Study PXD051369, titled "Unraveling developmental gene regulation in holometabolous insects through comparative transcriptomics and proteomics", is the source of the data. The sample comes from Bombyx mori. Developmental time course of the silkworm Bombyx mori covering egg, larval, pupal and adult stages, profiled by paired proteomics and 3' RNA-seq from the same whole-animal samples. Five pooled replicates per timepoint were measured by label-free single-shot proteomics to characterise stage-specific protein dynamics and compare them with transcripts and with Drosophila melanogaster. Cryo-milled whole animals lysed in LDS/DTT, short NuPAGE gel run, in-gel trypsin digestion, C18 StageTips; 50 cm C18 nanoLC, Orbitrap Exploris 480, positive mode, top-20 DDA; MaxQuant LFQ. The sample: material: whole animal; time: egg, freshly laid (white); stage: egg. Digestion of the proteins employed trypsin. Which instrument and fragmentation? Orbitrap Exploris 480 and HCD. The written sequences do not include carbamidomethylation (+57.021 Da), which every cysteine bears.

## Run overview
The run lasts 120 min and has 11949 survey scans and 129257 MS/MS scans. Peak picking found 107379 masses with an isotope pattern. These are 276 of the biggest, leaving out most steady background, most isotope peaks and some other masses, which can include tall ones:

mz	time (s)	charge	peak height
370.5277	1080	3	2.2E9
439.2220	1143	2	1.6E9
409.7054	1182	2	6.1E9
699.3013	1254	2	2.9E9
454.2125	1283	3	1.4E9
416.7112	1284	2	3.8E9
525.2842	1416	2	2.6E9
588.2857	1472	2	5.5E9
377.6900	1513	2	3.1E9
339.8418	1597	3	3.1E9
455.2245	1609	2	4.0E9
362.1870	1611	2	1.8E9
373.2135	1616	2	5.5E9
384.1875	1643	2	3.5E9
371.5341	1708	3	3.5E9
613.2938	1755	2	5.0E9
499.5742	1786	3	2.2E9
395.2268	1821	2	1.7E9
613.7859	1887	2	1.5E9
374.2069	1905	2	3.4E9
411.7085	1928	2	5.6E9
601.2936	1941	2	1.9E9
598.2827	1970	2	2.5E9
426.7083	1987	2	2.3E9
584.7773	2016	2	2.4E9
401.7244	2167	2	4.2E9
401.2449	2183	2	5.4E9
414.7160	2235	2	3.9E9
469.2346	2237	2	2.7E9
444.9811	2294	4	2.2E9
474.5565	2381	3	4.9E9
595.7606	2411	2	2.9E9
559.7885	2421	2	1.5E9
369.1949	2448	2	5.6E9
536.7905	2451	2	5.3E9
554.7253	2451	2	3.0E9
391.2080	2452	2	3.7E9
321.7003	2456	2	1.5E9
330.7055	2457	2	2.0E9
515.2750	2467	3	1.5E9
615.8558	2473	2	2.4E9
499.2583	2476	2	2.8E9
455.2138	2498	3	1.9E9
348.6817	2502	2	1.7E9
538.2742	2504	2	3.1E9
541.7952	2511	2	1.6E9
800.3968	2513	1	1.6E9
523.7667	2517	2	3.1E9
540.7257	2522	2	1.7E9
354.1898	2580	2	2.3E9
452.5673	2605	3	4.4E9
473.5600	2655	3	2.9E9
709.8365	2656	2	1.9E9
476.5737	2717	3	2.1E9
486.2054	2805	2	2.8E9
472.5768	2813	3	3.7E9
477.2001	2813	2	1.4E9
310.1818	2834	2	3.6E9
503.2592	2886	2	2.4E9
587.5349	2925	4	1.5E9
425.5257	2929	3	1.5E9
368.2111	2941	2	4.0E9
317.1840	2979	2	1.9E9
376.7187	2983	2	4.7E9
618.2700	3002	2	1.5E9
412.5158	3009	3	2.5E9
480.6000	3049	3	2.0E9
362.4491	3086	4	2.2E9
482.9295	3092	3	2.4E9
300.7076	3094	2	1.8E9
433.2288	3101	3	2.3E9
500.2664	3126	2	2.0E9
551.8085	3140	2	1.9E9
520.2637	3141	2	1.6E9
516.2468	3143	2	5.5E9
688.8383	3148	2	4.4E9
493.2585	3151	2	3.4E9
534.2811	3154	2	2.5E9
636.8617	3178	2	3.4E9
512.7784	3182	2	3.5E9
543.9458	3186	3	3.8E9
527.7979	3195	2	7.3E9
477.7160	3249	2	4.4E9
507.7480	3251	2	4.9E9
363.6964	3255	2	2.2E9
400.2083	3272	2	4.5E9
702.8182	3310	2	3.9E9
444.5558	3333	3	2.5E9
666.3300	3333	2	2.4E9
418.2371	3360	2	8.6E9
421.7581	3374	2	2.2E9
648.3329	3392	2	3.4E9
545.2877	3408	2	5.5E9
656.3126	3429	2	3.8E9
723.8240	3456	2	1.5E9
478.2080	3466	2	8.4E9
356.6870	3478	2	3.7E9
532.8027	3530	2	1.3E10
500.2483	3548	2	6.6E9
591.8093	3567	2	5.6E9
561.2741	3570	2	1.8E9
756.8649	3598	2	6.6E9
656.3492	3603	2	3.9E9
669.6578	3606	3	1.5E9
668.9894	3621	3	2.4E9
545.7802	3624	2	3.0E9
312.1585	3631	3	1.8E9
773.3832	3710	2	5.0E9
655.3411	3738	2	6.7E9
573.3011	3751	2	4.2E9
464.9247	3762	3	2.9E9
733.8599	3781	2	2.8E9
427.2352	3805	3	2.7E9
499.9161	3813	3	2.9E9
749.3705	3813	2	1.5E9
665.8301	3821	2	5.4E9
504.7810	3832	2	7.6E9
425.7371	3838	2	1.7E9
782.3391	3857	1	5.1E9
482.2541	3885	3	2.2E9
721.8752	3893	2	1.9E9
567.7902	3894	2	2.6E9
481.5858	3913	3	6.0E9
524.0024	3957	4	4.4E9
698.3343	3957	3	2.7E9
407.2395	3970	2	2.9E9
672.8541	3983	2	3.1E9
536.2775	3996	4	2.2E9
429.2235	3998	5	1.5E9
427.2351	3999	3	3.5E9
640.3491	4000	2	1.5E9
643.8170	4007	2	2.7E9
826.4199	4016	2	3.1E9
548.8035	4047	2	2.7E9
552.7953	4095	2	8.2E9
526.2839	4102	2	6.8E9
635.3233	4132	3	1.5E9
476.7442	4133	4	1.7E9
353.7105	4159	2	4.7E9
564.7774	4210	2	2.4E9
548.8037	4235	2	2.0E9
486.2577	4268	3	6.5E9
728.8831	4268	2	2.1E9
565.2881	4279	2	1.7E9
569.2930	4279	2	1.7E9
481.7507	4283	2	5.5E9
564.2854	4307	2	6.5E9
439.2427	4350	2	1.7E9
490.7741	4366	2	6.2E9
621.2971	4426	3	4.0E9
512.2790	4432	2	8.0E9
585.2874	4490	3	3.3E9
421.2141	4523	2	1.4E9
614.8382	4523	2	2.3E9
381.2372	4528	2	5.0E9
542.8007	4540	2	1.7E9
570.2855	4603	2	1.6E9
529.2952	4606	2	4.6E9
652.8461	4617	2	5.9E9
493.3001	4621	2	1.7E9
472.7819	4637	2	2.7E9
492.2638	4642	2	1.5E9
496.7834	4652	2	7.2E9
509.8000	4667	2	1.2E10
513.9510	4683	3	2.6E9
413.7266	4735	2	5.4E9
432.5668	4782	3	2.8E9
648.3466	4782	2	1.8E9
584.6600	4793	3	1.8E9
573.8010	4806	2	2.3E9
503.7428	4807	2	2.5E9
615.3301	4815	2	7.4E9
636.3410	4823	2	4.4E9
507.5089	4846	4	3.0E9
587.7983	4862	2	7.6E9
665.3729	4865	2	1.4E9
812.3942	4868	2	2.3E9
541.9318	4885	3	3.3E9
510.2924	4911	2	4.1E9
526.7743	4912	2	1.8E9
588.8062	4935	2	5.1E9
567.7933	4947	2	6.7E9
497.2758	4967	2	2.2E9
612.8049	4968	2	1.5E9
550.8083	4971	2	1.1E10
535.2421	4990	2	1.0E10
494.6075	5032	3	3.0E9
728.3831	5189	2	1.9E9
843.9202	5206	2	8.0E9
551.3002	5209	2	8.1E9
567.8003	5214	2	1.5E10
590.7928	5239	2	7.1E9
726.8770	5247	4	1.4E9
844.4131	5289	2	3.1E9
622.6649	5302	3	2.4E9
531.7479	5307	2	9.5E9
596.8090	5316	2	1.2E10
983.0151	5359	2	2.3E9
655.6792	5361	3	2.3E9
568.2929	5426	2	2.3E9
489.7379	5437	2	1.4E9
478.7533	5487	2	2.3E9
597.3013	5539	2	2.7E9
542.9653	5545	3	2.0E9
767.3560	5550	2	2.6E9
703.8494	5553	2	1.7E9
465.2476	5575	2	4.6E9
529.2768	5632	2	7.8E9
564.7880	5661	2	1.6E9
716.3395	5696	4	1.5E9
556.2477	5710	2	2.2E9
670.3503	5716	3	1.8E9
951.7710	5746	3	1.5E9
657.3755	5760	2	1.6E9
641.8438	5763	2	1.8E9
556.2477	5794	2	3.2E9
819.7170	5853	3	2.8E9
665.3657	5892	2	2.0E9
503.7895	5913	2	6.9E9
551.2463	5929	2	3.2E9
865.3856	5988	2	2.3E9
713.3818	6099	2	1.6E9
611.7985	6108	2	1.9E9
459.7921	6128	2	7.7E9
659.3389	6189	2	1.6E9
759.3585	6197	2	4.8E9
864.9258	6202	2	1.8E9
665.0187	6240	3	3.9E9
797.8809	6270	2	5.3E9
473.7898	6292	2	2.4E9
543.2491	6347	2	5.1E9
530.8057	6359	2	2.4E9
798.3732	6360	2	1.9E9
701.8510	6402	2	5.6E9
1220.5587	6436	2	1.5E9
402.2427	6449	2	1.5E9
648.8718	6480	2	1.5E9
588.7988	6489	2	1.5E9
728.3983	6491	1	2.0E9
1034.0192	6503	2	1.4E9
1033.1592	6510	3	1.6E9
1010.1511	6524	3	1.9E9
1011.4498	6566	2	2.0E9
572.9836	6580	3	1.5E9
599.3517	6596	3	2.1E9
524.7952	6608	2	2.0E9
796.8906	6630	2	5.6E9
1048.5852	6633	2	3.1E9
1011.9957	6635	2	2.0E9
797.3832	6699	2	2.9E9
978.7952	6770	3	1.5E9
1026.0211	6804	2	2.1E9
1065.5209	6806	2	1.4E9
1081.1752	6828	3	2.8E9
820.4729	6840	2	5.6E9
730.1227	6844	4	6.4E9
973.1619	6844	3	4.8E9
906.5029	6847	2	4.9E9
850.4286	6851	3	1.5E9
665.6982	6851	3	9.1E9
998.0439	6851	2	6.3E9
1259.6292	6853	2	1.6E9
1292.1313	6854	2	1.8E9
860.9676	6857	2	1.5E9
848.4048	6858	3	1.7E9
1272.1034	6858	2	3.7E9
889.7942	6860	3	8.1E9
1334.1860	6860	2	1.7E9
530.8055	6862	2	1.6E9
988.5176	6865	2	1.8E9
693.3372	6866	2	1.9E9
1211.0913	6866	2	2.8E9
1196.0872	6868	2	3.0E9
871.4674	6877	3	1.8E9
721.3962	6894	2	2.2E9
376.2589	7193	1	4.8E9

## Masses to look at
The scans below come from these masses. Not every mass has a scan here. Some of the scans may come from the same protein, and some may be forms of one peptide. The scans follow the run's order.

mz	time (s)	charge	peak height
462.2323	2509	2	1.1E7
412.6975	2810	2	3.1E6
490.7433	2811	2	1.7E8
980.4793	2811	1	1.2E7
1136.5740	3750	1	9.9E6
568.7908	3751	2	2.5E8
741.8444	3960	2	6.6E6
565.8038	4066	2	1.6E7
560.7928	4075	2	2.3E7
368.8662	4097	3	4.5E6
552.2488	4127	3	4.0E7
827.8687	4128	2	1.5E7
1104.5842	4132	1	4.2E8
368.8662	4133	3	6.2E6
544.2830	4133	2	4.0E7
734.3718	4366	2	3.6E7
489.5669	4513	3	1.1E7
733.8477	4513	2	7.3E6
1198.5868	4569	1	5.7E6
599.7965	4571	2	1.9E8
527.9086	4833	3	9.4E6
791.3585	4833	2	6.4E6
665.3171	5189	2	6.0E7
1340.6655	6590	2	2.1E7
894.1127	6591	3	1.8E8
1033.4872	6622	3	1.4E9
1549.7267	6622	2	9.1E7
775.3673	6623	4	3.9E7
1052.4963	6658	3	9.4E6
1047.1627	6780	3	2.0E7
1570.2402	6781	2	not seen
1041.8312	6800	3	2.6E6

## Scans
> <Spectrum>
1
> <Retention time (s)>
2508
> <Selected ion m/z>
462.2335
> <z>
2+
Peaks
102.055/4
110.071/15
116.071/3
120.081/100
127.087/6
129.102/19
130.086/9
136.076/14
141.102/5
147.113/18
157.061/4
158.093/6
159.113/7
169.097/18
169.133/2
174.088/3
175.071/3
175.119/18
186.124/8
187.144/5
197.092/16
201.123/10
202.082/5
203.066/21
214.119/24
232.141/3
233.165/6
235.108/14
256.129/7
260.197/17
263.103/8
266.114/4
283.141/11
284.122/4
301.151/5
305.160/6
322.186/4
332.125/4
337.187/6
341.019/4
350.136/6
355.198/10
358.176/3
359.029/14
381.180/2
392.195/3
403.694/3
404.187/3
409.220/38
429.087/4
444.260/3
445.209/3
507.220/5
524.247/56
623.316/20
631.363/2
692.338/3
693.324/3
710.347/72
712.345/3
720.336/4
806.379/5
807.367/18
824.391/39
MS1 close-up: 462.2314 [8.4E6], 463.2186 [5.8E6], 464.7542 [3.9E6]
Peak assignments:
- Imm-F, 120.081
- y(1)-NH3, 158.093
- int NS-CO, 174.088
- int DS-CO, 175.071
- y(1), 175.119
- a(2), 186.124
- b(2)-NH3, 197.092
- int NS, 202.082
- int DS, 203.066
- b(2), 214.119
- int SF, 235.108
- b(3)-H2O, 283.141
- b(3)-NH3, 284.122
- b(3), 301.151
- y(2)-NH3, 305.160
- y(2), 322.186
- int DSF-H2O, 332.125
- int DSF, 350.136
- y(3)-NH3, 392.195
- y(7)-H2O²⁺, 403.694
- y(7)-NH3²⁺, 404.187
- y(3), 409.220
- y(4)-NH3, 507.220
- y(4), 524.247
- y(5), 623.316
- y(6)-H2O, 692.338
- y(6)-NH3, 693.324
- y(6), 710.347
- y(7)-H2O, 806.379
- y(7)-NH3, 807.367
- y(7), 824.391
Match: VNSVDSFR (firm)

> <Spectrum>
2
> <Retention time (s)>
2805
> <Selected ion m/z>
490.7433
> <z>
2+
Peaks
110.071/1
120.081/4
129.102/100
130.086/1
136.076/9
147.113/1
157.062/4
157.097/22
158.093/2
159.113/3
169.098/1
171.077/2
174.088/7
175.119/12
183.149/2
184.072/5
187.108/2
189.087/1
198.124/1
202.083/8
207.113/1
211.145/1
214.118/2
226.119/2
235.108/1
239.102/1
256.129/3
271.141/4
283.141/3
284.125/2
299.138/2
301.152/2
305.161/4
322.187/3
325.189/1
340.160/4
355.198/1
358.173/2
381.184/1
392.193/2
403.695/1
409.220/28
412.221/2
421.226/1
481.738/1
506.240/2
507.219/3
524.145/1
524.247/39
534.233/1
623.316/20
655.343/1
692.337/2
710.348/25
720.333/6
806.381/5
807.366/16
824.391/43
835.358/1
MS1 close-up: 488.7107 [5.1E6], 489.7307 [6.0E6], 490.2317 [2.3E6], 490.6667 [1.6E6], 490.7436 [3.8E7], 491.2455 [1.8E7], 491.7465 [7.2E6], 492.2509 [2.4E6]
Relative to scan 1, this peptide measures about 57.02 Da heavier. Shared peaks include scan 1's y(1), y(2), y(3), y(4), y(5), y(6) and y(7). Shifted by that mass: scan 1's b(2) to 271.141 (b(3) here), b(3) to 358.173 (b(4) here).
Peak assignments:
- Imm-F, 120.081
- a(2), 129.102
- b(2), 157.097
- y(1)-NH3, 158.093
- int SV-CO, 159.113
- int SV-H2O, 169.098
- int NS-CO, 174.088
- y(1), 175.119
- int NS-H2O, 184.072
- int SV, 187.108
- int NS, 202.083
- int SF-CO, 207.113
- int VN, 214.118
- int SF, 235.108
- b(3), 271.141
- int VNS-H2O, 283.141
- int VNS, 301.152
- y(2)-NH3, 305.161
- y(2), 322.187
- b(4)-H2O, 340.160
- b(4), 358.173
- y(3)-NH3, 392.193
- y(7)-H2O²⁺, 403.695
- y(3), 409.220
- precursor-H2O²⁺, 481.738
- y(4)-H2O, 506.240
- y(4)-NH3, 507.219
- y(4), 524.247
- y(5), 623.316
- y(6)-H2O, 692.337
- y(6), 710.348
- y(7)-NH3, 807.366
- y(7), 824.391
Match: GVNSVDSFR (firm)

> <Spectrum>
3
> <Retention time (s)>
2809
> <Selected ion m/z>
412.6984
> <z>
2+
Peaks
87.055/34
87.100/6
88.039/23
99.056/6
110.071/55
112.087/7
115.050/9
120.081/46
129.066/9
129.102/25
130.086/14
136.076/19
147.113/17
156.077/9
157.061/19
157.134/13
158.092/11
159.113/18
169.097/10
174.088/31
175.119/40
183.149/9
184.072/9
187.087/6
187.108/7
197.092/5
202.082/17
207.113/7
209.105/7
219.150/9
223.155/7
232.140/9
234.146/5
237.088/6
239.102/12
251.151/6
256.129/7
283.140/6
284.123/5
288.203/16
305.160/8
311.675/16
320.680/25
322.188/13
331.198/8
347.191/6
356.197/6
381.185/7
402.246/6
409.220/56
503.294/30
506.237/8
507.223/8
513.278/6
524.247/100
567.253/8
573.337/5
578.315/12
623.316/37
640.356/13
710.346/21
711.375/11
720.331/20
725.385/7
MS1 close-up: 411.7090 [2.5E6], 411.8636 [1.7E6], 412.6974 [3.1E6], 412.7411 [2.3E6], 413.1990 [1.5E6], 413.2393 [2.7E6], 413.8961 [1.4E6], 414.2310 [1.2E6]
Against scan 1, the neutral mass is about 99.07 Da lighter. Recurring here: that scan's y(1), y(2), y(3), y(4), y(5) and y(6). Moved by the same mass: that scan's b(3) to 202.082 (b(2) here).
Peak assignments:
- a(1), 87.055
- Imm-D, 88.039
- Imm-R-NH3, 112.087
- Imm-F, 120.081
- y(1)-NH3, 158.092
- int SV-CO, 159.113
- int SV-H2O, 169.097
- a(2), 174.088
- y(1), 175.119
- b(2)-H2O, 184.072
- int SV, 187.108
- b(2), 202.082
- b(3)-H2O, 283.140
- b(3)-NH3, 284.123
- y(2)-NH3, 305.160
- y(2), 322.188
- y(3), 409.220
- y(4)-H2O, 506.237
- y(4)-NH3, 507.223
- y(4), 524.247
- y(5), 623.316
- y(6), 710.346
Match: NSVDSFR (firm)

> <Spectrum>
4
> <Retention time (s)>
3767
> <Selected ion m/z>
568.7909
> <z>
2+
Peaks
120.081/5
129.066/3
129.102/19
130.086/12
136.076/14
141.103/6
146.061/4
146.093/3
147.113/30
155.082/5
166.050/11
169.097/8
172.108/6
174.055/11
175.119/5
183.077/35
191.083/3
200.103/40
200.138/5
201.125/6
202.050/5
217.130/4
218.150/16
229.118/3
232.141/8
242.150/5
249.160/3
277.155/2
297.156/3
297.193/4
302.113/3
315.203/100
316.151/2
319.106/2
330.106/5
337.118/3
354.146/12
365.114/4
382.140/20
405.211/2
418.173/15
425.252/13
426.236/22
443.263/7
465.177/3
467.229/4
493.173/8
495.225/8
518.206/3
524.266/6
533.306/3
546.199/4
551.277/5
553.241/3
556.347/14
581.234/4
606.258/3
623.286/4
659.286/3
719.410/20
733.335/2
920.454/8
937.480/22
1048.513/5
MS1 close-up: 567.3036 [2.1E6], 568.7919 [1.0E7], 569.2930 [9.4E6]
Peak assignments:
- y(1)-H2O, 129.102
- y(1)-NH3, 130.086
- Imm-Y, 136.076
- int PA-CO, 141.103
- y(1), 147.113
- int PA, 169.097
- a(2), 172.108
- b(2)-NH3, 183.077
- b(2), 200.103
- y(2)-H2O, 200.138
- y(2)-NH3, 201.125
- y(2), 218.150
- int LQ, 242.150
- int YL-CO, 249.160
- int YL, 277.155
- int QPA, 297.156
- y(3)-H2O, 297.193
- y(3), 315.203
- int W(diox)Y-CO, 354.146
- int W(diox)Y, 382.140
- int YLQ, 405.211
- b(3), 418.173
- y(4)-H2O, 425.252
- y(4)-NH3, 426.236
- y(4), 443.263
- int W(diox)YL, 495.225
- a(4), 553.241
- y(5), 556.347
- b(4), 581.234
- int QW(diox)YL, 623.286
- y(6), 719.410
- y(7)-NH3, 920.454
- y(7), 937.480
- y(8)-NH3, 1048.513
Match: AQW(diox)YLQPAK (good)

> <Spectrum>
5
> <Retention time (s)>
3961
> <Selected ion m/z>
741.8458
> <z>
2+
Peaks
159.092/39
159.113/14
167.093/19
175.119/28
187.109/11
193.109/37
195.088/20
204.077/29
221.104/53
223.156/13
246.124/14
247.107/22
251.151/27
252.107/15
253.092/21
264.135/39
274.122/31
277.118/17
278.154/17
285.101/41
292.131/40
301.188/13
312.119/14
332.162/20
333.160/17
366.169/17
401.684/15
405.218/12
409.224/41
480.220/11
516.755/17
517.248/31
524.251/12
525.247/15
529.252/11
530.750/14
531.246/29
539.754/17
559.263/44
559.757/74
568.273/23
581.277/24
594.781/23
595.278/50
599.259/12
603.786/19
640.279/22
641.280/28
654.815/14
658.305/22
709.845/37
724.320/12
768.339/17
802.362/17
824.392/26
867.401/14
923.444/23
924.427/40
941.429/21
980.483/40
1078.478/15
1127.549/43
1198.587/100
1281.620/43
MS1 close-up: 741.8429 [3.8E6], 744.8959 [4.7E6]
Compared with scan 2, this peptide measures about 502.21 Da heavier. The peaks in common include that scan's y(1), y(3), y(4) and y(7).
Peak assignments:
- y(1), 175.119
- b(2)-CH4SO, 221.104
- b(2), 285.101
- y(3), 409.224
- b(9)²⁺, 480.220
- y(4), 524.251
- b(6)-H2O, 641.280
- precursor-CH4SO²⁺, 709.845
- y(7), 824.392
- b(9)-H2O, 941.429
- y(9), 980.483
- y(10), 1127.549
- y(11), 1198.587
- y(12)-CH4SO, 1281.620
Match: HM(ox)AFGVNSVDSFR (good)

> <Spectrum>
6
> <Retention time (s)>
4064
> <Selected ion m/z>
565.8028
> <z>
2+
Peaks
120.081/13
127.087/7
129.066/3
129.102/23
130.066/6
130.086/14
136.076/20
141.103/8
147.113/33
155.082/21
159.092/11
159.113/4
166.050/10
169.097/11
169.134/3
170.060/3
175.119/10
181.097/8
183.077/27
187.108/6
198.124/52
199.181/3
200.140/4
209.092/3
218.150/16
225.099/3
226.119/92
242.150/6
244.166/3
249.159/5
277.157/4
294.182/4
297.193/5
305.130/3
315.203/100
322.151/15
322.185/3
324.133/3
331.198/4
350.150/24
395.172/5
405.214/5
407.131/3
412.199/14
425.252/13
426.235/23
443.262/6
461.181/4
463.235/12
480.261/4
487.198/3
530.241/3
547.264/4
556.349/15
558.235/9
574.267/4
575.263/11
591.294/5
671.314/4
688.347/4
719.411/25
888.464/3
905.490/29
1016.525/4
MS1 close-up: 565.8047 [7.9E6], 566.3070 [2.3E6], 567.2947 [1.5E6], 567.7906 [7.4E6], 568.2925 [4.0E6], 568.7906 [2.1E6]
Compared with scan 4, the neutral mass is about 5.98 Da lighter. Shared peaks include that scan's y(1), y(2), y(3), y(4), y(5) and y(6). Shifted by that mass: scan 4's b(3) to 412.199, b(4) to 575.263.
Peak assignments:
- y(1)-H2O, 129.102
- y(1)-NH3, 130.086
- Imm-Y, 136.076
- int PA-CO, 141.103
- y(1), 147.113
- Imm-W, 159.092
- int PA, 169.097
- a(2), 198.124
- y(2)-H2O, 200.140
- b(2)-NH3, 209.092
- y(2), 218.150
- b(2), 226.119
- int LQ, 242.150
- int YL-CO, 249.159
- int YL, 277.157
- y(3)-H2O, 297.193
- y(3), 315.203
- int WY, 350.150
- b(3)-NH3, 395.172
- int YLQ, 405.214
- b(3), 412.199
- y(4)-H2O, 425.252
- y(4)-NH3, 426.235
- y(4), 443.262
- int WYL, 463.235
- a(4), 547.264
- y(5), 556.349
- b(4)-NH3, 558.235
- b(4), 575.263
- int QWYL, 591.294
- b(5)-NH3, 671.314
- b(5), 688.347
- y(6), 719.411
- y(7)-NH3, 888.464
- y(7), 905.490
- y(8)-NH3, 1016.525
Match: (+26)-AQWYLQPAK (good)

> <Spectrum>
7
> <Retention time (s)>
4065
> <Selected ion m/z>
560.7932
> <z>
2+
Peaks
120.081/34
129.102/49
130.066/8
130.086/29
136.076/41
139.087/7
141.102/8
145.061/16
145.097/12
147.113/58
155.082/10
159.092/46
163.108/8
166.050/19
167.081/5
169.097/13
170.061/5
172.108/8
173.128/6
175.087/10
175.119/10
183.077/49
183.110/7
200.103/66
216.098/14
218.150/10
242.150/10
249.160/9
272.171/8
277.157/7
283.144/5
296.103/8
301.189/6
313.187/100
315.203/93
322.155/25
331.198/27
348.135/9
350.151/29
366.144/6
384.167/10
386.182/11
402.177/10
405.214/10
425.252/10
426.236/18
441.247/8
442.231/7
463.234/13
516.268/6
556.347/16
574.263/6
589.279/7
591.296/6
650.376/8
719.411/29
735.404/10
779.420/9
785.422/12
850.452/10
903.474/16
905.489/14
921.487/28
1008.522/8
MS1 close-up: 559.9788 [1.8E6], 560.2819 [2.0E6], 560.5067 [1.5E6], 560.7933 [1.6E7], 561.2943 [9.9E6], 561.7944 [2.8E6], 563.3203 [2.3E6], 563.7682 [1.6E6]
Against scan 6, this peptide measures about 10.02 Da lighter. Recurring here: scan 6's y(1), y(2), y(3), y(5) and y(6). Shifted by that mass: that scan's b(3) to 402.177.
Peak assignments:
- y(1)-H2O, 129.102
- y(1)-NH3, 130.086
- Imm-Y, 136.076
- int PA-CO, 141.102
- y(1), 147.113
- Imm-W, 159.092
- int PA, 169.097
- a(2), 172.108
- b(2)-NH3, 183.077
- b(2), 200.103
- y(2), 218.150
- int LQ, 242.150
- int YL-CO, 249.160
- int YL, 277.157
- y(3), 315.203
- int W(ox)Y, 366.144
- b(3)-H2O, 384.167
- b(3), 402.177
- int YLQ, 405.214
- y(4)-H2O, 425.252
- y(4)-NH3, 426.236
- y(5), 556.347
- y(6), 719.411
- y(7), 921.487
Match: AQW(ox)YLQPAK (fair)

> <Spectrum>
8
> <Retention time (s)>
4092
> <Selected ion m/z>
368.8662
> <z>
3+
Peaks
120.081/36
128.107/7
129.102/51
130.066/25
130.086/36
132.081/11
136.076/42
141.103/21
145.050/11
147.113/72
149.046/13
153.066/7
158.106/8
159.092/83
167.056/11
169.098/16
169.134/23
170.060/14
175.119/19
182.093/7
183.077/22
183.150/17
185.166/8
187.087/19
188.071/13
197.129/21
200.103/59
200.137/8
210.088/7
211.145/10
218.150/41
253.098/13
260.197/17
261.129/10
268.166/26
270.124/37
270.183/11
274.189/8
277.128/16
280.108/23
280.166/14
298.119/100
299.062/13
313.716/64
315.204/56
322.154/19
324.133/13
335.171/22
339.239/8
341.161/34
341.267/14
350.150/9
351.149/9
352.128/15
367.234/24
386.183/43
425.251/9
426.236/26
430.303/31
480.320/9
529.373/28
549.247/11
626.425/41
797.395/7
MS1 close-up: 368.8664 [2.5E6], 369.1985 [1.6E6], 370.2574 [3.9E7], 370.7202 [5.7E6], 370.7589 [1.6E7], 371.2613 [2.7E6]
Against scan 6, the neutral mass is about 26.01 Da lighter. Recurring here: that scan's y(1), y(2) and y(3). Shifted by that mass: that scan's b(2) to 200.103, b(3) to 386.183, b(4) to 549.247.
Peak assignments:
- y(1)-H2O, 129.102
- y(1)-NH3, 130.086
- Imm-Y, 136.076
- y(1), 147.113
- y(3)²⁺, 158.106
- Imm-W, 159.092
- b(2)-H2O, 182.093
- b(2)-NH3, 183.077
- b(2), 200.103
- y(2), 218.150
- y(3), 315.204
- b(3), 386.183
- y(4)-H2O, 425.251
- y(4)-NH3, 426.236
- b(4), 549.247
Match: AQWYLQPAK (firm)

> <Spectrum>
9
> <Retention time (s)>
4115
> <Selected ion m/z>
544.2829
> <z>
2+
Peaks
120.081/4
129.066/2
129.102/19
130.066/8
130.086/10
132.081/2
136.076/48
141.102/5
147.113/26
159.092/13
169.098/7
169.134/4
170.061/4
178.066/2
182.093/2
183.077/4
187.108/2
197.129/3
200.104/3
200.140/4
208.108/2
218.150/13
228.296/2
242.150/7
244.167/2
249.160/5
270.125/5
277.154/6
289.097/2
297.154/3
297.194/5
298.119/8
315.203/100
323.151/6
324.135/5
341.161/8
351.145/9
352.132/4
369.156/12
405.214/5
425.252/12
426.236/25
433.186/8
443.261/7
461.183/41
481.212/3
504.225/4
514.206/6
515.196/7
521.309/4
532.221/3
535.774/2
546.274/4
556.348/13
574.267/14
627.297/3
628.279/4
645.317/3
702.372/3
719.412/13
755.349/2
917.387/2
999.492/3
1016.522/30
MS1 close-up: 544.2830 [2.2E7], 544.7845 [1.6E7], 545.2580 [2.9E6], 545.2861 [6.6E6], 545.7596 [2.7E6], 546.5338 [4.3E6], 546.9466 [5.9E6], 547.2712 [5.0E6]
Relative to scan 8, the neutral mass is about 17.03 Da lighter. The peaks in common include that scan's y(1), y(2) and y(3). Shifted by that mass: that scan's b(2) to 183.077, b(3) to 369.156, b(4) to 532.221.
Peak assignments:
- y(1)-H2O, 129.102
- y(1)-NH3, 130.086
- Imm-Y, 136.076
- int PA-CO, 141.102
- y(1), 147.113
- Imm-W, 159.092
- int PA, 169.098
- b(2), 183.077
- y(2)-H2O, 200.140
- y(2), 218.150
- int LQ, 242.150
- int YL-CO, 249.160
- int Q(-nh3)W-CO, 270.125
- int YL, 277.154
- int QPA, 297.154
- y(3)-H2O, 297.194
- int Q(-nh3)W, 298.119
- y(3), 315.203
- a(3), 341.161
- b(3)-H2O, 351.145
- b(3)-NH3, 352.132
- b(3), 369.156
- int YLQ, 405.214
- y(4)-H2O, 425.252
- y(4)-NH3, 426.236
- y(4), 443.261
- int Q(-nh3)WY, 461.183
- a(4), 504.225
- b(4)-H2O, 514.206
- b(4)-NH3, 515.196
- b(4), 532.221
- precursor-NH3²⁺, 535.774
- y(5), 556.348
- int Q(-nh3)WYL, 574.267
- b(5)-H2O, 627.297
- b(5)-NH3, 628.279
- y(6), 719.412
- b(6)-H2O, 755.349
- y(8)-NH3, 999.492
- y(8), 1016.522
Match: AQ(-nh3)WYLQPAK (tentative)

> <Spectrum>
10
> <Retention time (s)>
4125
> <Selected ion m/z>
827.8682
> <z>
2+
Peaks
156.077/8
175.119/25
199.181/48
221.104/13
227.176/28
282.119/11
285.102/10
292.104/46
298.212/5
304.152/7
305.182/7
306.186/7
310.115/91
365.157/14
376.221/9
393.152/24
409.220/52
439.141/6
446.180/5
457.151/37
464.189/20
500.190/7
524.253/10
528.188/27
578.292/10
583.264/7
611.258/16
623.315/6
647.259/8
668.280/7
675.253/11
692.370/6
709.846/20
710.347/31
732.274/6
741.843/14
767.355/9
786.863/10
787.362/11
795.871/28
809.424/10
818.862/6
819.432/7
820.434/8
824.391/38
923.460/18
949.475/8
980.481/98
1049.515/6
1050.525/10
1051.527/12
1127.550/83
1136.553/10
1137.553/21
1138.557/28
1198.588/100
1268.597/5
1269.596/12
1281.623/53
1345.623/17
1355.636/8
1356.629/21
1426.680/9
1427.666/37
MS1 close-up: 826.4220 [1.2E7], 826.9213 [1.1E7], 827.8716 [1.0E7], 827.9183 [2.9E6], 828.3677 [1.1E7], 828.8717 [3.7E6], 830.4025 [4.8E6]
Relative to scan 5, the neutral mass is about 172.04 Da heavier. The peaks in common include scan 5's y(1), y(3), y(7), y(9), y(10) and y(11). Moved by the same mass: scan 5's b(2) to 457.151 (b(4) here).
Peak assignments:
- y(1), 175.119
- a(3), 282.119
- int HM(ox), 285.102
- b(3)-H2O, 292.104
- b(3), 310.115
- b(4)-CH4SO, 393.152
- y(3), 409.220
- b(4)-H2O, 439.141
- b(4), 457.151
- b(9)-H2O²⁺, 464.189
- a(5), 500.190
- b(5), 528.188
- b(6)-CH4SO, 611.258
- y(5), 623.315
- a(6), 647.259
- b(7)-CH4SO, 668.280
- b(6), 675.253
- y(13)-CH4SO²⁺, 709.846
- y(6), 710.347
- b(7), 732.274
- y(13)²⁺, 741.843
- precursor-CH4SO²⁺, 795.871
- precursor-H2O²⁺, 818.862
- y(7), 824.391
- y(8), 923.460
- y(9), 980.481
- y(10), 1127.550
- y(11), 1198.588
- y(12)-CH4SO, 1281.623
- y(12), 1345.623
Match: GDHM(ox)AFGVNSVDSFR (firm)

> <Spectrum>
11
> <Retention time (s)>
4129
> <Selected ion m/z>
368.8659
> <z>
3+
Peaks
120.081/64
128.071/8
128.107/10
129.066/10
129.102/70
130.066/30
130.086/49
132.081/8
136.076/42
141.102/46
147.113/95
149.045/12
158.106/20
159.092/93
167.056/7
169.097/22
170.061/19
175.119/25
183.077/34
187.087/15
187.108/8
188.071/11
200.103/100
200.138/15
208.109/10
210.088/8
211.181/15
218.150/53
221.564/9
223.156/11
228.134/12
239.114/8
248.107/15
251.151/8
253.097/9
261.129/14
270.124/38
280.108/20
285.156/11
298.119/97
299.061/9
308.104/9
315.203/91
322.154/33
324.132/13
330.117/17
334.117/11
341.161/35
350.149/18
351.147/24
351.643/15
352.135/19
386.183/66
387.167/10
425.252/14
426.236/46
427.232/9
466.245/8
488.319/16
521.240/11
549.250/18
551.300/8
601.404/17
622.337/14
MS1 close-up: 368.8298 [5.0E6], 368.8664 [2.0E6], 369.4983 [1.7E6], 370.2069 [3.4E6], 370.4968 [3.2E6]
Same precursor as scan 8. Shared peaks include that scan's b(2), b(3), b(4), y(1), y(2), y(3) and y(3)²⁺.
Peak assignments:
- y(1)-H2O, 129.102
- y(1)-NH3, 130.086
- Imm-Y, 136.076
- int PA-CO, 141.102
- y(1), 147.113
- y(3)²⁺, 158.106
- Imm-W, 159.092
- int PA, 169.097
- b(2)-NH3, 183.077
- b(2), 200.103
- y(2)-H2O, 200.138
- y(2), 218.150
- y(3), 315.203
- int WY-CO, 322.154
- int WY, 350.149
- b(3), 386.183
- y(4)-H2O, 425.252
- y(4)-NH3, 426.236
- b(4), 549.250
Match: AQWYLQPAK (firm)

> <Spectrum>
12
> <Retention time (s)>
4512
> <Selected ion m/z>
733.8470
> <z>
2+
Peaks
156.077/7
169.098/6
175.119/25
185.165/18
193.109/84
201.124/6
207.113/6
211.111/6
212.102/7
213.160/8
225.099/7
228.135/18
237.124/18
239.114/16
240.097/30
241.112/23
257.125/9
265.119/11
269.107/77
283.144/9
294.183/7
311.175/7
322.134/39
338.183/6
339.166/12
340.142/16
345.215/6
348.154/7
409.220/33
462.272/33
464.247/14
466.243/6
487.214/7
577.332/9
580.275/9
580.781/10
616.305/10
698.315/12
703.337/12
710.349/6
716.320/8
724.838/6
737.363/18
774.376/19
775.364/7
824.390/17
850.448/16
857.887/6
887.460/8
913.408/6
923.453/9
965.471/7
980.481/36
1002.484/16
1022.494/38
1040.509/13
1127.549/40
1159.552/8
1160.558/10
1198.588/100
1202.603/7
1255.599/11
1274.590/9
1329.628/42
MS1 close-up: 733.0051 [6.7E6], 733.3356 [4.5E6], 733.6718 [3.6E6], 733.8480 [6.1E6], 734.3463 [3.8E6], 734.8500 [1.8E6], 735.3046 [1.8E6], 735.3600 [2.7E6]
Compared with scan 5, this peptide measures about 16.00 Da lighter. Shared peaks include scan 5's y(1), y(3), y(7), y(9), y(10) and y(11). Shifted by that mass: scan 5's b(2) to 269.107.
Peak assignments:
- y(1), 175.119
- a(2), 241.112
- b(2), 269.107
- b(3)-H2O, 322.134
- b(3), 340.142
- y(3), 409.220
- b(4), 487.214
- y(6), 710.349
- precursor-H2O²⁺, 724.838
- y(7), 824.390
- y(8), 923.453
- y(9), 980.481
- y(10), 1127.549
- y(11), 1198.588
- y(12), 1329.628
Match: HMAFGVNSVDSFR (firm)

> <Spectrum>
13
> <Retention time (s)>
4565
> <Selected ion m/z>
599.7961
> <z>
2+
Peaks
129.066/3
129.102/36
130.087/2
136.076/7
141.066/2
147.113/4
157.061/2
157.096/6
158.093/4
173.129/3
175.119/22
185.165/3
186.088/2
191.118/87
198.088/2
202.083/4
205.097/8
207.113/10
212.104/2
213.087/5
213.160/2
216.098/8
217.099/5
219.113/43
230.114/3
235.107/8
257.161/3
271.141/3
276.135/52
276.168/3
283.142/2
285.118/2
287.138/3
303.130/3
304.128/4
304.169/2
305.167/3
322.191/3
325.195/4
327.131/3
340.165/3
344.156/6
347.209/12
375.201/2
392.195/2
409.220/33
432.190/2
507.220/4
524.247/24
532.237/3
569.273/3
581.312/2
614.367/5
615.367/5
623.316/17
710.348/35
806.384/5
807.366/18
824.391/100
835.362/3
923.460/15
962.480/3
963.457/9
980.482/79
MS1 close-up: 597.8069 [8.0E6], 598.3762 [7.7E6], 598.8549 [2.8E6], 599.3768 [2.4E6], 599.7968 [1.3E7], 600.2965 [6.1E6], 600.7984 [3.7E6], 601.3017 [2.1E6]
Compared with scan 2, this peptide measures about 218.11 Da heavier. Recurring here: that scan's y(1), y(2), y(3), y(4), y(5), y(6) and y(7). Moved by the same mass: scan 2's b(2) to 375.201 (b(4) here).
Peak assignments:
- int GV-CO, 129.102
- int GV, 157.096
- y(1)-NH3, 158.093
- y(1), 175.119
- a(2), 191.118
- int NS, 202.083
- int FG, 205.097
- int SF-CO, 207.113
- int SF-H2O, 217.099
- b(2), 219.113
- int SF, 235.107
- int GVN, 271.141
- b(3), 276.135
- int FGV, 304.169
- y(2), 322.191
- a(4), 347.209
- b(4), 375.201
- y(3)-NH3, 392.195
- y(3), 409.220
- y(4)-NH3, 507.220
- y(4), 524.247
- y(5), 623.316
- y(6), 710.348
- y(7)-H2O, 806.384
- y(7)-NH3, 807.366
- y(7), 824.391
- y(8), 923.460
- y(9)-H2O, 962.480
- y(9)-NH3, 963.457
- y(9), 980.482
Match: AFGVNSVDSFR (firm)

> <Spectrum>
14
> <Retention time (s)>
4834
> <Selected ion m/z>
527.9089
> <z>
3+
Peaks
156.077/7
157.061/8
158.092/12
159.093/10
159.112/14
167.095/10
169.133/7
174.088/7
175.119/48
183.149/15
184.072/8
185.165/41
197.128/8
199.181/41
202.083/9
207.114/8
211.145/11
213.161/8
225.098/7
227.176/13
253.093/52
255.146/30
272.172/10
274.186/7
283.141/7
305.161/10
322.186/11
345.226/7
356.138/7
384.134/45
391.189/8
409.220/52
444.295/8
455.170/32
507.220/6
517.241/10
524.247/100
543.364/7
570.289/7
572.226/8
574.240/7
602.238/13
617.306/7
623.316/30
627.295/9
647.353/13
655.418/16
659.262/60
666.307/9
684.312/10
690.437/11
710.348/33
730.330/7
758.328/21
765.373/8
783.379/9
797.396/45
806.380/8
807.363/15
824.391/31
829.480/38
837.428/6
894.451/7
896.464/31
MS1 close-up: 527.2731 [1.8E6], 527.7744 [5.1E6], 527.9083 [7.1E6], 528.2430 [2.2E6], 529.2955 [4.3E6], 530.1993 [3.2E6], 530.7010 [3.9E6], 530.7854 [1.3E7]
Relative to scan 12, the neutral mass is about 115.03 Da heavier. Recurring here: that scan's y(1), y(3), y(6) and y(7). Moved by the same mass: scan 12's b(2) to 384.134 (b(3) here), b(3) to 455.170 (b(4) here), b(4) to 602.238 (b(5) here).
Peak assignments:
- y(1)-NH3, 158.092
- int NS-CO, 174.088
- y(1), 175.119
- int NS-H2O, 184.072
- int NS, 202.083
- a(2), 225.098
- b(2), 253.093
- y(2)-NH3, 305.161
- y(2), 322.186
- a(3), 356.138
- b(3), 384.134
- y(3), 409.220
- b(4), 455.170
- y(4)-NH3, 507.220
- y(4), 524.247
- b(5), 602.238
- y(5), 623.316
- b(6), 659.262
- y(6), 710.348
- a(7), 730.330
- b(7), 758.328
- y(7)-H2O, 806.380
- y(7)-NH3, 807.363
- y(7), 824.391
Match: DHMAFGVNSVDSFR (firm)

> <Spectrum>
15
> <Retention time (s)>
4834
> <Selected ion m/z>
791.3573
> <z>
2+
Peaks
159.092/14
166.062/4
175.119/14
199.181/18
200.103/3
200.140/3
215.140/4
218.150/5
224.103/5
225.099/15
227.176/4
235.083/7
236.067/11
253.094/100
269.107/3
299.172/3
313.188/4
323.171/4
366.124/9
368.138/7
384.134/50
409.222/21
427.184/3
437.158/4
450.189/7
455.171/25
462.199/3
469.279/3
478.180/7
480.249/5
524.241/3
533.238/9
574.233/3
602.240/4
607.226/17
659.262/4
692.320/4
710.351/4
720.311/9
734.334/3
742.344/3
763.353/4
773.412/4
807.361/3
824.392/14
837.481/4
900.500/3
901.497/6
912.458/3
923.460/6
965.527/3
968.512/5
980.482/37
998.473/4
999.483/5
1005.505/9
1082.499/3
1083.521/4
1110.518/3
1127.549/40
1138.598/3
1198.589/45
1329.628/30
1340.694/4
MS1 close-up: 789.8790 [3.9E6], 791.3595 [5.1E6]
The same neutral mass as scan 14, at another charge and at about the same time. Shared peaks include that scan's b(3), b(4), b(5), b(6), y(1), y(3), y(6) and y(7).
Peak assignments:
- y(1), 175.119
- a(2), 225.099
- b(2)-H2O, 235.083
- b(2), 253.094
- int HM, 269.107
- b(3)-H2O, 366.124
- b(3), 384.134
- y(3), 409.222
- b(4)-H2O, 437.158
- b(4), 455.171
- b(5), 602.240
- b(6), 659.262
- y(6), 710.351
- y(7)-NH3, 807.361
- y(7), 824.392
- y(8), 923.460
- y(9), 980.482
- y(10)-NH3, 1110.518
- y(10), 1127.549
- y(11), 1198.589
- y(12), 1329.628
Match: DHMAFGVNSVDSFR (firm)

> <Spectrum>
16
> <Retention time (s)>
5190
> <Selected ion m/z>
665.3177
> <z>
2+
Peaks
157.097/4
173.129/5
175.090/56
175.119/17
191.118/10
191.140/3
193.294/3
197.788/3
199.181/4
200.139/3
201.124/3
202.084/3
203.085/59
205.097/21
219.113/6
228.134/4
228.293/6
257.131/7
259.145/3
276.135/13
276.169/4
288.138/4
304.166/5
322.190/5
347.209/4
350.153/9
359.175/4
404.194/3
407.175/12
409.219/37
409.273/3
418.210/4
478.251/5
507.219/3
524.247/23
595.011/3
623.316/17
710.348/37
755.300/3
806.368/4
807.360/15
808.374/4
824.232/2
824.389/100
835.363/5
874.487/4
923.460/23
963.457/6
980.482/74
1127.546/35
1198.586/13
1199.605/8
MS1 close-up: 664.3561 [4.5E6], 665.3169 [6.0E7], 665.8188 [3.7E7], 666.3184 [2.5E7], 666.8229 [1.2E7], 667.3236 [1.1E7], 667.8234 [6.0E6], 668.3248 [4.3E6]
Relative to scan 13, this peptide measures about 131.04 Da heavier. The peaks in common include scan 13's y(2), y(3), y(4), y(5), y(6), y(7), y(8) and y(9). Moved by the same mass: scan 13's b(2) to 350.153 (b(3) here), b(3) to 407.175 (b(4) here).
Peak assignments:
- int GV, 157.097
- a(2), 175.090
- y(1), 175.119
- int AF-CO, 191.118
- int NS, 202.084
- b(2), 203.085
- int FG, 205.097
- int AF, 219.113
- int AFG, 276.135
- int FGV, 304.166
- y(2), 322.190
- b(3), 350.153
- b(4), 407.175
- y(3), 409.219
- int FGVN, 418.210
- y(4)-NH3, 507.219
- y(4), 524.247
- y(5), 623.316
- y(6), 710.348
- y(7)-NH3, 807.360
- y(7), 824.389
- y(8), 923.460
- y(9)-NH3, 963.457
- y(9), 980.482
- y(10), 1127.546
- y(11), 1198.586
Match: MAFGVNSVDSFR (firm)

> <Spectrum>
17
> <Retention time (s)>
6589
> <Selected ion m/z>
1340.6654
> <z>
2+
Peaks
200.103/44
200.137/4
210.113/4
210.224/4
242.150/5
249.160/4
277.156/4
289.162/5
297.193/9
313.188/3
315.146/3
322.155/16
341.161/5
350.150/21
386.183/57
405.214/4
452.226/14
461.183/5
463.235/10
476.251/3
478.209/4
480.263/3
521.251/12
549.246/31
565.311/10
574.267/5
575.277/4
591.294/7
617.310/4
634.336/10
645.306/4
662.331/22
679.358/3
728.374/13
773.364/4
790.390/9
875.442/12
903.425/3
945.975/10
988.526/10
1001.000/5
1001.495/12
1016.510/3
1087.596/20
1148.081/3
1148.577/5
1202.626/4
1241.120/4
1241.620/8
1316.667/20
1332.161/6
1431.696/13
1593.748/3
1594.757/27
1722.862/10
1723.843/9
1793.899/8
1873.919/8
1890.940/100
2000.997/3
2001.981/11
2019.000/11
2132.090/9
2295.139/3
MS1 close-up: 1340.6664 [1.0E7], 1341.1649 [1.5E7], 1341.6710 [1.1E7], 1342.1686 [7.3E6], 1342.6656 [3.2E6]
Compared with scan 8, the neutral mass is about 1575.74 Da heavier. Shared peaks include scan 8's b(2), b(3) and b(4). Moved by the same mass, divided by the ion's charge: scan 8's y(1) to 1722.862 (y(13) here), y(2) to 1793.899 (y(14) here), y(3) to 1890.940 (y(15) here), y(3)²⁺ to 945.975 (y(15)²⁺ here).
Peak assignments:
- b(2), 200.103
- int LQ, 242.150
- int YL-CO, 249.160
- int YL, 277.156
- y(2), 289.162
- int PAK, 297.193
- int QW, 315.146
- int WY-CO, 322.155
- int WY, 350.150
- b(3), 386.183
- int YLQ, 405.214
- y(3), 452.226
- int WYL, 463.235
- int QWY, 478.209
- a(4), 521.251
- b(4), 549.246
- y(4), 565.311
- int QWYL, 591.294
- a(5), 634.336
- b(5)-NH3, 645.306
- b(5), 662.331
- y(5), 728.374
- b(6)-NH3, 773.364
- b(6), 790.390
- y(6), 875.442
- y(15)²⁺, 945.975
- y(7), 988.526
- y(16)-H2O²⁺, 1001.000
- y(16)-NH3²⁺, 1001.495
- y(8), 1087.596
- y(18)²⁺, 1148.081
- y(18)²⁺+i, 1148.577
- y(9), 1202.626
- y(19)²⁺, 1241.120
- y(19)²⁺+i, 1241.620
- y(10), 1316.667
- precursor-NH3²⁺, 1332.161
- y(11), 1431.696
- b(13), 1593.748
- y(12), 1594.757
- y(13), 1722.862
- y(14), 1793.899
- y(15)-NH3, 1873.919
- y(15), 1890.940
- y(16)-H2O, 2000.997
- y(16)-NH3, 2001.981
- y(16), 2019.000
- y(17), 2132.090
- y(18), 2295.139
Match: AQWYLQPAKYDNDVLFYIYNR (firm)

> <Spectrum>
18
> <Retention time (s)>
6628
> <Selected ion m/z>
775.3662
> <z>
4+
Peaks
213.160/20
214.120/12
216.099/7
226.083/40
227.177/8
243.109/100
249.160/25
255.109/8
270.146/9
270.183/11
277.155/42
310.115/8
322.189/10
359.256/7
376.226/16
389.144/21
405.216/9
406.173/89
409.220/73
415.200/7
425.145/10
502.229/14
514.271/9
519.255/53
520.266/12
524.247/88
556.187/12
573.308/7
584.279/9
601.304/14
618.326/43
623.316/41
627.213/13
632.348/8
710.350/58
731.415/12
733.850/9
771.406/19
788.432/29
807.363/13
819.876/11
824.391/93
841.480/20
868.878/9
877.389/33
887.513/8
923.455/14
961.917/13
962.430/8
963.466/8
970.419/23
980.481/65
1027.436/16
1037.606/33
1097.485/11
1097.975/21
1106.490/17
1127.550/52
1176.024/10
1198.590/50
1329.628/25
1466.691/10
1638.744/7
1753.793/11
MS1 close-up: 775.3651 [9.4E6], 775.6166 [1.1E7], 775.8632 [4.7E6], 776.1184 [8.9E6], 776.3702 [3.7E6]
Relative to scan 14, the neutral mass is about 1516.73 Da heavier. The peaks in common include scan 14's y(2), y(3), y(4), y(5), y(6) and y(7).
Peak assignments:
- int LV, 213.160
- int VN, 214.120
- int TN, 216.099
- b(2)-NH3, 226.083
- b(2), 243.109
- int YL-CO, 249.160
- int VLG, 270.183
- int YL, 277.155
- int GDH, 310.115
- y(2), 322.189
- int YLV, 376.226
- b(3)-NH3, 389.144
- int QYL, 405.216
- b(3), 406.173
- y(3), 409.220
- int N(deam)GDH, 425.145
- b(4)-NH3, 502.229
- b(4), 519.255
- y(4), 524.247
- b(5)-NH3, 601.304
- b(5), 618.326
- y(5), 623.316
- y(6), 710.350
- b(6), 731.415
- y(13)²⁺, 733.850
- b(7)-NH3, 771.406
- b(7), 788.432
- y(7)-NH3, 807.363
- y(15)²⁺, 819.876
- y(7), 824.391
- y(16)-NH3²⁺, 868.878
- y(16)²⁺, 877.389
- b(8), 887.513
- y(8), 923.455
- y(17)-NH3²⁺, 961.917
- y(9)-NH3, 963.466
- y(17)²⁺, 970.419
- y(9), 980.481
- y(18)²⁺, 1027.436
- y(20)-H2O²⁺, 1097.485
- y(20)-NH3²⁺, 1097.975
- y(20)²⁺, 1106.490
- y(10), 1127.550
- y(22)-NH3²⁺, 1176.024
- y(11), 1198.590
- y(12), 1329.628
- y(13), 1466.691
- y(15), 1638.744
Match: NQYLVLGVGTNWN(deam)GDHMAFGVNSVDSFR (firm)

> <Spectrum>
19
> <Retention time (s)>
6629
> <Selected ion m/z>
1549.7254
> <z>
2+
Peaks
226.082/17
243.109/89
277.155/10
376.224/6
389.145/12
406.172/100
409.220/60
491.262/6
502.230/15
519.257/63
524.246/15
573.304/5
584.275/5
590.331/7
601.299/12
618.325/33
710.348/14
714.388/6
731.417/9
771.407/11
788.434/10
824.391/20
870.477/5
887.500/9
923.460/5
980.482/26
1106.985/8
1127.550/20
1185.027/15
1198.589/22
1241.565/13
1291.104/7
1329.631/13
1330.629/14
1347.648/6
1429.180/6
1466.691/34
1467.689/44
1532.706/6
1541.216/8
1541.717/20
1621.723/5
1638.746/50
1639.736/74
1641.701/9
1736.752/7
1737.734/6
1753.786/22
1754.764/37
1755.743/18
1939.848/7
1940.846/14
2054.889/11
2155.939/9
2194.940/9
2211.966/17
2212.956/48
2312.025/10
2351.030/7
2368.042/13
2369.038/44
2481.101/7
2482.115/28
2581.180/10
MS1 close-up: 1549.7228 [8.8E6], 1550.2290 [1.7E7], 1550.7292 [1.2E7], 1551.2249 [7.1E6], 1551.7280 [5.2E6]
Same neutral mass as scan 18, at another charge and at about the same time. Recurring here: scan 18's y(7), y(8), y(9), y(10), y(11), y(12), y(13) and y(15).
Peak assignments:
- b(2)-NH3, 226.082
- b(2), 243.109
- int YL, 277.155
- int YLV, 376.224
- b(3)-NH3, 389.145
- b(3), 406.172
- y(3), 409.220
- a(4), 491.262
- b(4)-NH3, 502.230
- b(4), 519.257
- y(4), 524.246
- a(5), 590.331
- b(5)-NH3, 601.299
- b(5), 618.325
- y(6), 710.348
- b(6)-NH3, 714.388
- b(6), 731.417
- b(7)-NH3, 771.407
- b(7), 788.434
- y(7), 824.391
- b(8)-NH3, 870.477
- b(8), 887.500
- y(8), 923.460
- y(9), 980.482
- y(10), 1127.550
- y(11), 1198.589
- y(12), 1329.631
- y(12)+i, 1330.629
- y(13), 1466.691
- y(13)+i, 1467.689
- precursor-NH3²⁺, 1541.216
- precursor-NH3²⁺+i, 1541.717
- y(15)-NH3, 1621.723
- y(15), 1638.746
- y(15)+i, 1639.736
- y(17), 1939.848
- y(17)+i, 1940.846
- y(20)-NH3, 2194.940
- y(20), 2211.966
- y(22)-NH3, 2351.030
- y(22), 2368.042
Match: NQYLVLGVGTNWN(deam)GDHMAFGVNSVDSFR (firm)

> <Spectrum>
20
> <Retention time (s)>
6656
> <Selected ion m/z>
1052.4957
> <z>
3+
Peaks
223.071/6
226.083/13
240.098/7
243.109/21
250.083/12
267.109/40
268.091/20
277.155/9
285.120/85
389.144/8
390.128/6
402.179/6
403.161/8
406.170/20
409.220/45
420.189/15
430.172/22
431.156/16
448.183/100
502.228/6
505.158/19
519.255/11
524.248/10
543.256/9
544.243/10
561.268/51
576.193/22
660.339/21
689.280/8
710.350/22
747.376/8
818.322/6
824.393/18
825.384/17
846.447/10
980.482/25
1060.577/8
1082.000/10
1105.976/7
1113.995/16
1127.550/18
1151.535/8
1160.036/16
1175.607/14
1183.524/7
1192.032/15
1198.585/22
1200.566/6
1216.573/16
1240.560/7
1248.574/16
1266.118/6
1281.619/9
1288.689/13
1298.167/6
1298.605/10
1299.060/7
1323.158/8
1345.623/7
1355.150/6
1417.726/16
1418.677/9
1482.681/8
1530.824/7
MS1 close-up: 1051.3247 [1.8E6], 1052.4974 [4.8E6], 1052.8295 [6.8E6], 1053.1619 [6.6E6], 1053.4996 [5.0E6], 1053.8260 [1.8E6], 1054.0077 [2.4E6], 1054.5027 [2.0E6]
Against scan 10, this peptide measures about 1500.74 Da heavier. The peaks in common include that scan's y(3), y(6), y(7), y(9), y(10), y(11) and y(12).
Peak assignments:
- b(2)-H2O, 267.109
- b(2)-NH3, 268.091
- int YL, 277.155
- b(2), 285.120
- int TNW, 402.179
- y(3), 409.220
- a(3), 420.189
- b(3)-H2O, 430.172
- b(3)-NH3, 431.156
- b(3), 448.183
- y(4), 524.248
- b(4)-H2O, 543.256
- b(4)-NH3, 544.243
- b(4), 561.268
- b(5), 660.339
- y(6), 710.350
- y(7), 824.393
- y(9), 980.482
- y(20)²⁺, 1113.995
- y(10), 1127.550
- y(22)-CH4SO²⁺, 1160.036
- y(22)-NH3²⁺, 1183.524
- y(22)²⁺, 1192.032
- y(11), 1198.585
- y(23)-CH4SO²⁺, 1216.573
- y(23)²⁺, 1248.574
- y(12)-CH4SO, 1281.619
- y(12), 1345.623
- y(13)-CH4SO, 1418.677
- y(13), 1482.681
Match: (ac)-NQYLVLGVGTNWNGDHM(ox)AFGVNSVDSFR (fair)

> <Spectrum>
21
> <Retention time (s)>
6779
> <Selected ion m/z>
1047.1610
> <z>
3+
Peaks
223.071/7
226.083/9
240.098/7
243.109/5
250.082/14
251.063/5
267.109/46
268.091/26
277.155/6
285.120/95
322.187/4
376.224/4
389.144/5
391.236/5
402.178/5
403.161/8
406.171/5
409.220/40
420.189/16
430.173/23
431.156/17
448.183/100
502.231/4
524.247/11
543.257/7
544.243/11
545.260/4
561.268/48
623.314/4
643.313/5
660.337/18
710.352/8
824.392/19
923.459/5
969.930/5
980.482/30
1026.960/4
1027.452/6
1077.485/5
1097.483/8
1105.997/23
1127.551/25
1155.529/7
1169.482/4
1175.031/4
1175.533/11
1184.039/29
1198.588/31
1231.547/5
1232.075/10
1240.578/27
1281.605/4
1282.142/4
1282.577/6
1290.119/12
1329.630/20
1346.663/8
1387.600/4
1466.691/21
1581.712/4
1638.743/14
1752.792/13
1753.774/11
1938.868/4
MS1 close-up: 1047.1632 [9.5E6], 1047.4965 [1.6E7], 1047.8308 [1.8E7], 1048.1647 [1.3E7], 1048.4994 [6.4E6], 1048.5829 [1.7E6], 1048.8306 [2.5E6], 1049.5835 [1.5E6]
Relative to scan 19, this peptide measures about 41.02 Da heavier. Recurring here: that scan's y(7), y(8), y(9), y(10), y(11), y(12), y(13) and y(15).
Peak assignments:
- b(2)-H2O, 267.109
- b(2)-NH3, 268.091
- int YL, 277.155
- b(2), 285.120
- y(2), 322.187
- int YLV, 376.224
- int TNW, 402.178
- y(3), 409.220
- a(3), 420.189
- b(3)-H2O, 430.173
- b(3)-NH3, 431.156
- b(3), 448.183
- y(4), 524.247
- b(4)-H2O, 543.257
- b(4)-NH3, 544.243
- b(4), 561.268
- y(5), 623.314
- b(5)-NH3, 643.313
- b(5), 660.337
- y(6), 710.352
- y(7), 824.392
- y(8), 923.459
- y(17)²⁺, 969.930
- y(9), 980.482
- y(18)²⁺, 1026.960
- y(19)²⁺, 1077.485
- y(20)-NH3²⁺, 1097.483
- y(20)²⁺, 1105.997
- y(10), 1127.551
- y(21)²⁺, 1155.529
- y(22)-H2O²⁺, 1175.031
- y(22)-NH3²⁺, 1175.533
- y(22)²⁺, 1184.039
- y(11), 1198.588
- y(23)-NH3²⁺, 1232.075
- y(23)²⁺, 1240.578
- y(24)-NH3²⁺, 1281.605
- y(24)²⁺, 1290.119
- y(12), 1329.630
- y(25)²⁺, 1346.663
- y(13), 1466.691
- y(14), 1581.712
- y(15), 1638.743
- y(16), 1752.792
- y(17), 1938.868
Match: (ac)-NQYLVLGVGTNWNGDHMAFGVNSVDSFR (tentative)

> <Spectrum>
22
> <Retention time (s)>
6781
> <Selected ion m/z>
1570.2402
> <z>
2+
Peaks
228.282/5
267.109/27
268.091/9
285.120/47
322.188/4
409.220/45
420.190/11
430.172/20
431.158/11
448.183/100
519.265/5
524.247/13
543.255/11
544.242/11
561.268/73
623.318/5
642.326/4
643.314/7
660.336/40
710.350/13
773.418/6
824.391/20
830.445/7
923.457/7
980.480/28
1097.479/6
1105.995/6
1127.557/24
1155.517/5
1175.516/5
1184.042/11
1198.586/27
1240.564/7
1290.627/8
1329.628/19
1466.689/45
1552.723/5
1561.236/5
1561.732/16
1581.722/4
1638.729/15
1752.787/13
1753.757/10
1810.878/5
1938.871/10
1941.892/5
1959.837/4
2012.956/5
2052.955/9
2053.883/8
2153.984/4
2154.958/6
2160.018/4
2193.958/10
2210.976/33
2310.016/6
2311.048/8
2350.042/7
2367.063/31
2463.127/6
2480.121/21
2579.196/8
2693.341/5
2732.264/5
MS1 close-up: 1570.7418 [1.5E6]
Against scan 19, this peptide measures about 41.03 Da heavier. The peaks in common include that scan's y(7), y(8), y(9), y(10), y(11), y(12), y(13) and y(15).
Peak assignments:
- b(2)-H2O, 267.109
- b(2)-NH3, 268.091
- b(2), 285.120
- y(2), 322.188
- y(3), 409.220
- a(3), 420.190
- b(3)-H2O, 430.172
- b(3)-NH3, 431.158
- b(3), 448.183
- y(4), 524.247
- b(4)-H2O, 543.255
- b(4)-NH3, 544.242
- b(4), 561.268
- y(5), 623.318
- b(5)-H2O, 642.326
- b(5)-NH3, 643.314
- b(5), 660.336
- y(6), 710.350
- b(6), 773.418
- y(7), 824.391
- b(7), 830.445
- y(8), 923.457
- y(9), 980.480
- y(20)-NH3²⁺, 1097.479
- y(20)²⁺, 1105.995
- y(10), 1127.557
- y(21)²⁺, 1155.517
- y(22)-NH3²⁺, 1175.516
- y(22)²⁺, 1184.042
- y(11), 1198.586
- y(23)²⁺, 1240.564
- y(12), 1329.628
- y(13), 1466.689
- precursor-H2O²⁺, 1561.236
- precursor-NH3²⁺, 1561.732
- y(14), 1581.722
- y(15), 1638.729
- y(16), 1752.787
- b(16), 1810.878
- y(17), 1938.871
- b(17), 1941.892
- b(18), 2012.956
- y(19), 2153.984
- b(19), 2160.018
- y(20)-NH3, 2193.958
- y(20), 2210.976
- y(21), 2310.016
- y(22)-NH3, 2350.042
- y(22), 2367.063
- y(23)-NH3, 2463.127
- y(23), 2480.121
- y(24), 2579.196
Match: (ac)-NQYLVLGVGTNWNGDHMAFGVNSVDSFR (fair)

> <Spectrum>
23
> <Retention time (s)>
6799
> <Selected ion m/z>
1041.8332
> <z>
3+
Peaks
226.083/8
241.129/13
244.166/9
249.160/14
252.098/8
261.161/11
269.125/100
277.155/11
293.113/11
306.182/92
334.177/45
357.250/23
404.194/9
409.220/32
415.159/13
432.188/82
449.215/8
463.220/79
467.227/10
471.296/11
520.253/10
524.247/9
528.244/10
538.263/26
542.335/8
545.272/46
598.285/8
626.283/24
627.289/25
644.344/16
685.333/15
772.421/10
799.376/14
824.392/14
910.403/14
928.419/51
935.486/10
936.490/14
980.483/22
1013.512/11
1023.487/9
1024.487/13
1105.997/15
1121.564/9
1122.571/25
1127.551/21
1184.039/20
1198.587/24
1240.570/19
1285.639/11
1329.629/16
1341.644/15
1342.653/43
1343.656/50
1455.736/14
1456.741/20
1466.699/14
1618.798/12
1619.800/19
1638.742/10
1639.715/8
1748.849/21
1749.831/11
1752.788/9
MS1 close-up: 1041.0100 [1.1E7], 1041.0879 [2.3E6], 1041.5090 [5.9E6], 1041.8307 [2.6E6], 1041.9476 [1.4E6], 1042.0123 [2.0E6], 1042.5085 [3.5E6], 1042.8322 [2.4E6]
Compared with scan 19, this peptide measures about 25.04 Da heavier. Shared peaks include scan 19's y(4), y(7), y(9), y(10), y(11), y(12), y(13) and y(15).
Peak assignments:
- a(2), 241.129
- b(2)-NH3, 252.098
- b(2), 269.125
- a(3), 404.194
- y(3), 409.220
- b(3)-NH3, 415.159
- b(3), 432.188
- y(4), 524.247
- b(4)-NH3, 528.244
- b(4), 545.272
- b(5), 644.344
- y(7), 824.392
- y(9), 980.483
- y(20)²⁺, 1105.997
- y(10), 1127.551
- y(22)²⁺, 1184.039
- y(11), 1198.587
- y(23)²⁺, 1240.570
- y(12), 1329.629
- y(13), 1466.699
- y(15), 1638.742
- y(16), 1752.788
Match: (+26)-NQYLVLGVGTNWNGDHMAFGVNSVDSFR (good)

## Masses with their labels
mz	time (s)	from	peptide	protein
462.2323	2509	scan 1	VNSVDSFR	LP3 (or a close relative)
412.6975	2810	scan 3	NSVDSFR	LP3 (or a close relative)
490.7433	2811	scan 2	GVNSVDSFR	LP3 (or a close relative)
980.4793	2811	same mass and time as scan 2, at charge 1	GVNSVDSFR	LP3 (or a close relative)
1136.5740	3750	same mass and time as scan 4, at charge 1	AQW(diox)YLQPAK	LP3 (or a close relative)
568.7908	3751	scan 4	AQW(diox)YLQPAK	LP3 (or a close relative)
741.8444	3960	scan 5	HM(ox)AFGVNSVDSFR	LP3 (or a close relative)
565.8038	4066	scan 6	(+26)-AQWYLQPAK	LP3 (or a close relative)
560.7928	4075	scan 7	AQW(ox)YLQPAK (uncertain)	LP3 (or a close relative), if the peptide is right
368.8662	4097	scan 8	AQWYLQPAK	LP3 (or a close relative)
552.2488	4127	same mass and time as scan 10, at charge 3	GDHM(ox)AFGVNSVDSFR	LP3 (or a close relative)
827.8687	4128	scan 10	GDHM(ox)AFGVNSVDSFR	LP3 (or a close relative)
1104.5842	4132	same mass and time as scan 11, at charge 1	AQWYLQPAK	LP3 (or a close relative)
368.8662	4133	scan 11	AQWYLQPAK	LP3 (or a close relative)
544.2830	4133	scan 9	AQ(-nh3)WYLQPAK (uncertain)	LP3 (or a close relative), if the peptide is right
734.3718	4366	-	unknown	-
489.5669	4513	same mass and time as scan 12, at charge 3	HMAFGVNSVDSFR	LP3 (or a close relative)
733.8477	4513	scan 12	HMAFGVNSVDSFR	LP3 (or a close relative)
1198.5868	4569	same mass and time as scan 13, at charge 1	AFGVNSVDSFR	LP3 (or a close relative)
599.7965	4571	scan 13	AFGVNSVDSFR	LP3 (or a close relative)
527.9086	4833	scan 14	DHMAFGVNSVDSFR	LP3 (or a close relative)
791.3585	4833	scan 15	DHMAFGVNSVDSFR	LP3 (or a close relative)
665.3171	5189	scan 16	MAFGVNSVDSFR	LP3 (or a close relative)
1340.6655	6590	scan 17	AQWYLQPAKYDNDVLFYIYNR	LP3 (or a close relative)
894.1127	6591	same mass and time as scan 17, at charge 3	AQWYLQPAKYDNDVLFYIYNR	LP3 (or a close relative)
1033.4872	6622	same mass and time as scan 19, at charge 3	NQYLVLGVGTNWN(deam)GDHMAFGVNSVDSFR	LP3 (or a close relative)
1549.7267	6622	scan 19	NQYLVLGVGTNWN(deam)GDHMAFGVNSVDSFR	LP3 (or a close relative)
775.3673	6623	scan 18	NQYLVLGVGTNWN(deam)GDHMAFGVNSVDSFR	LP3 (or a close relative)
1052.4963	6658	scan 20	(ac)-NQYLVLGVGTNWNGDHM(ox)AFGVNSVDSFR (uncertain)	LP3 (or a close relative), if the peptide is right
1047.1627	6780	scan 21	(ac)-NQYLVLGVGTNWNGDHMAFGVNSVDSFR (uncertain)	LP3 (or a close relative), if the peptide is right
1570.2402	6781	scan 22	(ac)-NQYLVLGVGTNWNGDHMAFGVNSVDSFR (uncertain)	LP3 (or a close relative), if the peptide is right
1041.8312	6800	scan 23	(+26)-NQYLVLGVGTNWNGDHMAFGVNSVDSFR	LP3 (or a close relative)

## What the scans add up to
- Scans 1, 2, 3, 4, 5, 6, 8, 10, 11, 12, 13, 14, 15, 16, 17, 18, 19 and 23: 11 peptides of Low molecular mass lipoprotein 3 (LP3, Q00802). These scans cover residues 167-215 of its 256 residues. Each could also come from a close relative. Scans 7, 9, 20, 21 and 22 may belong here too.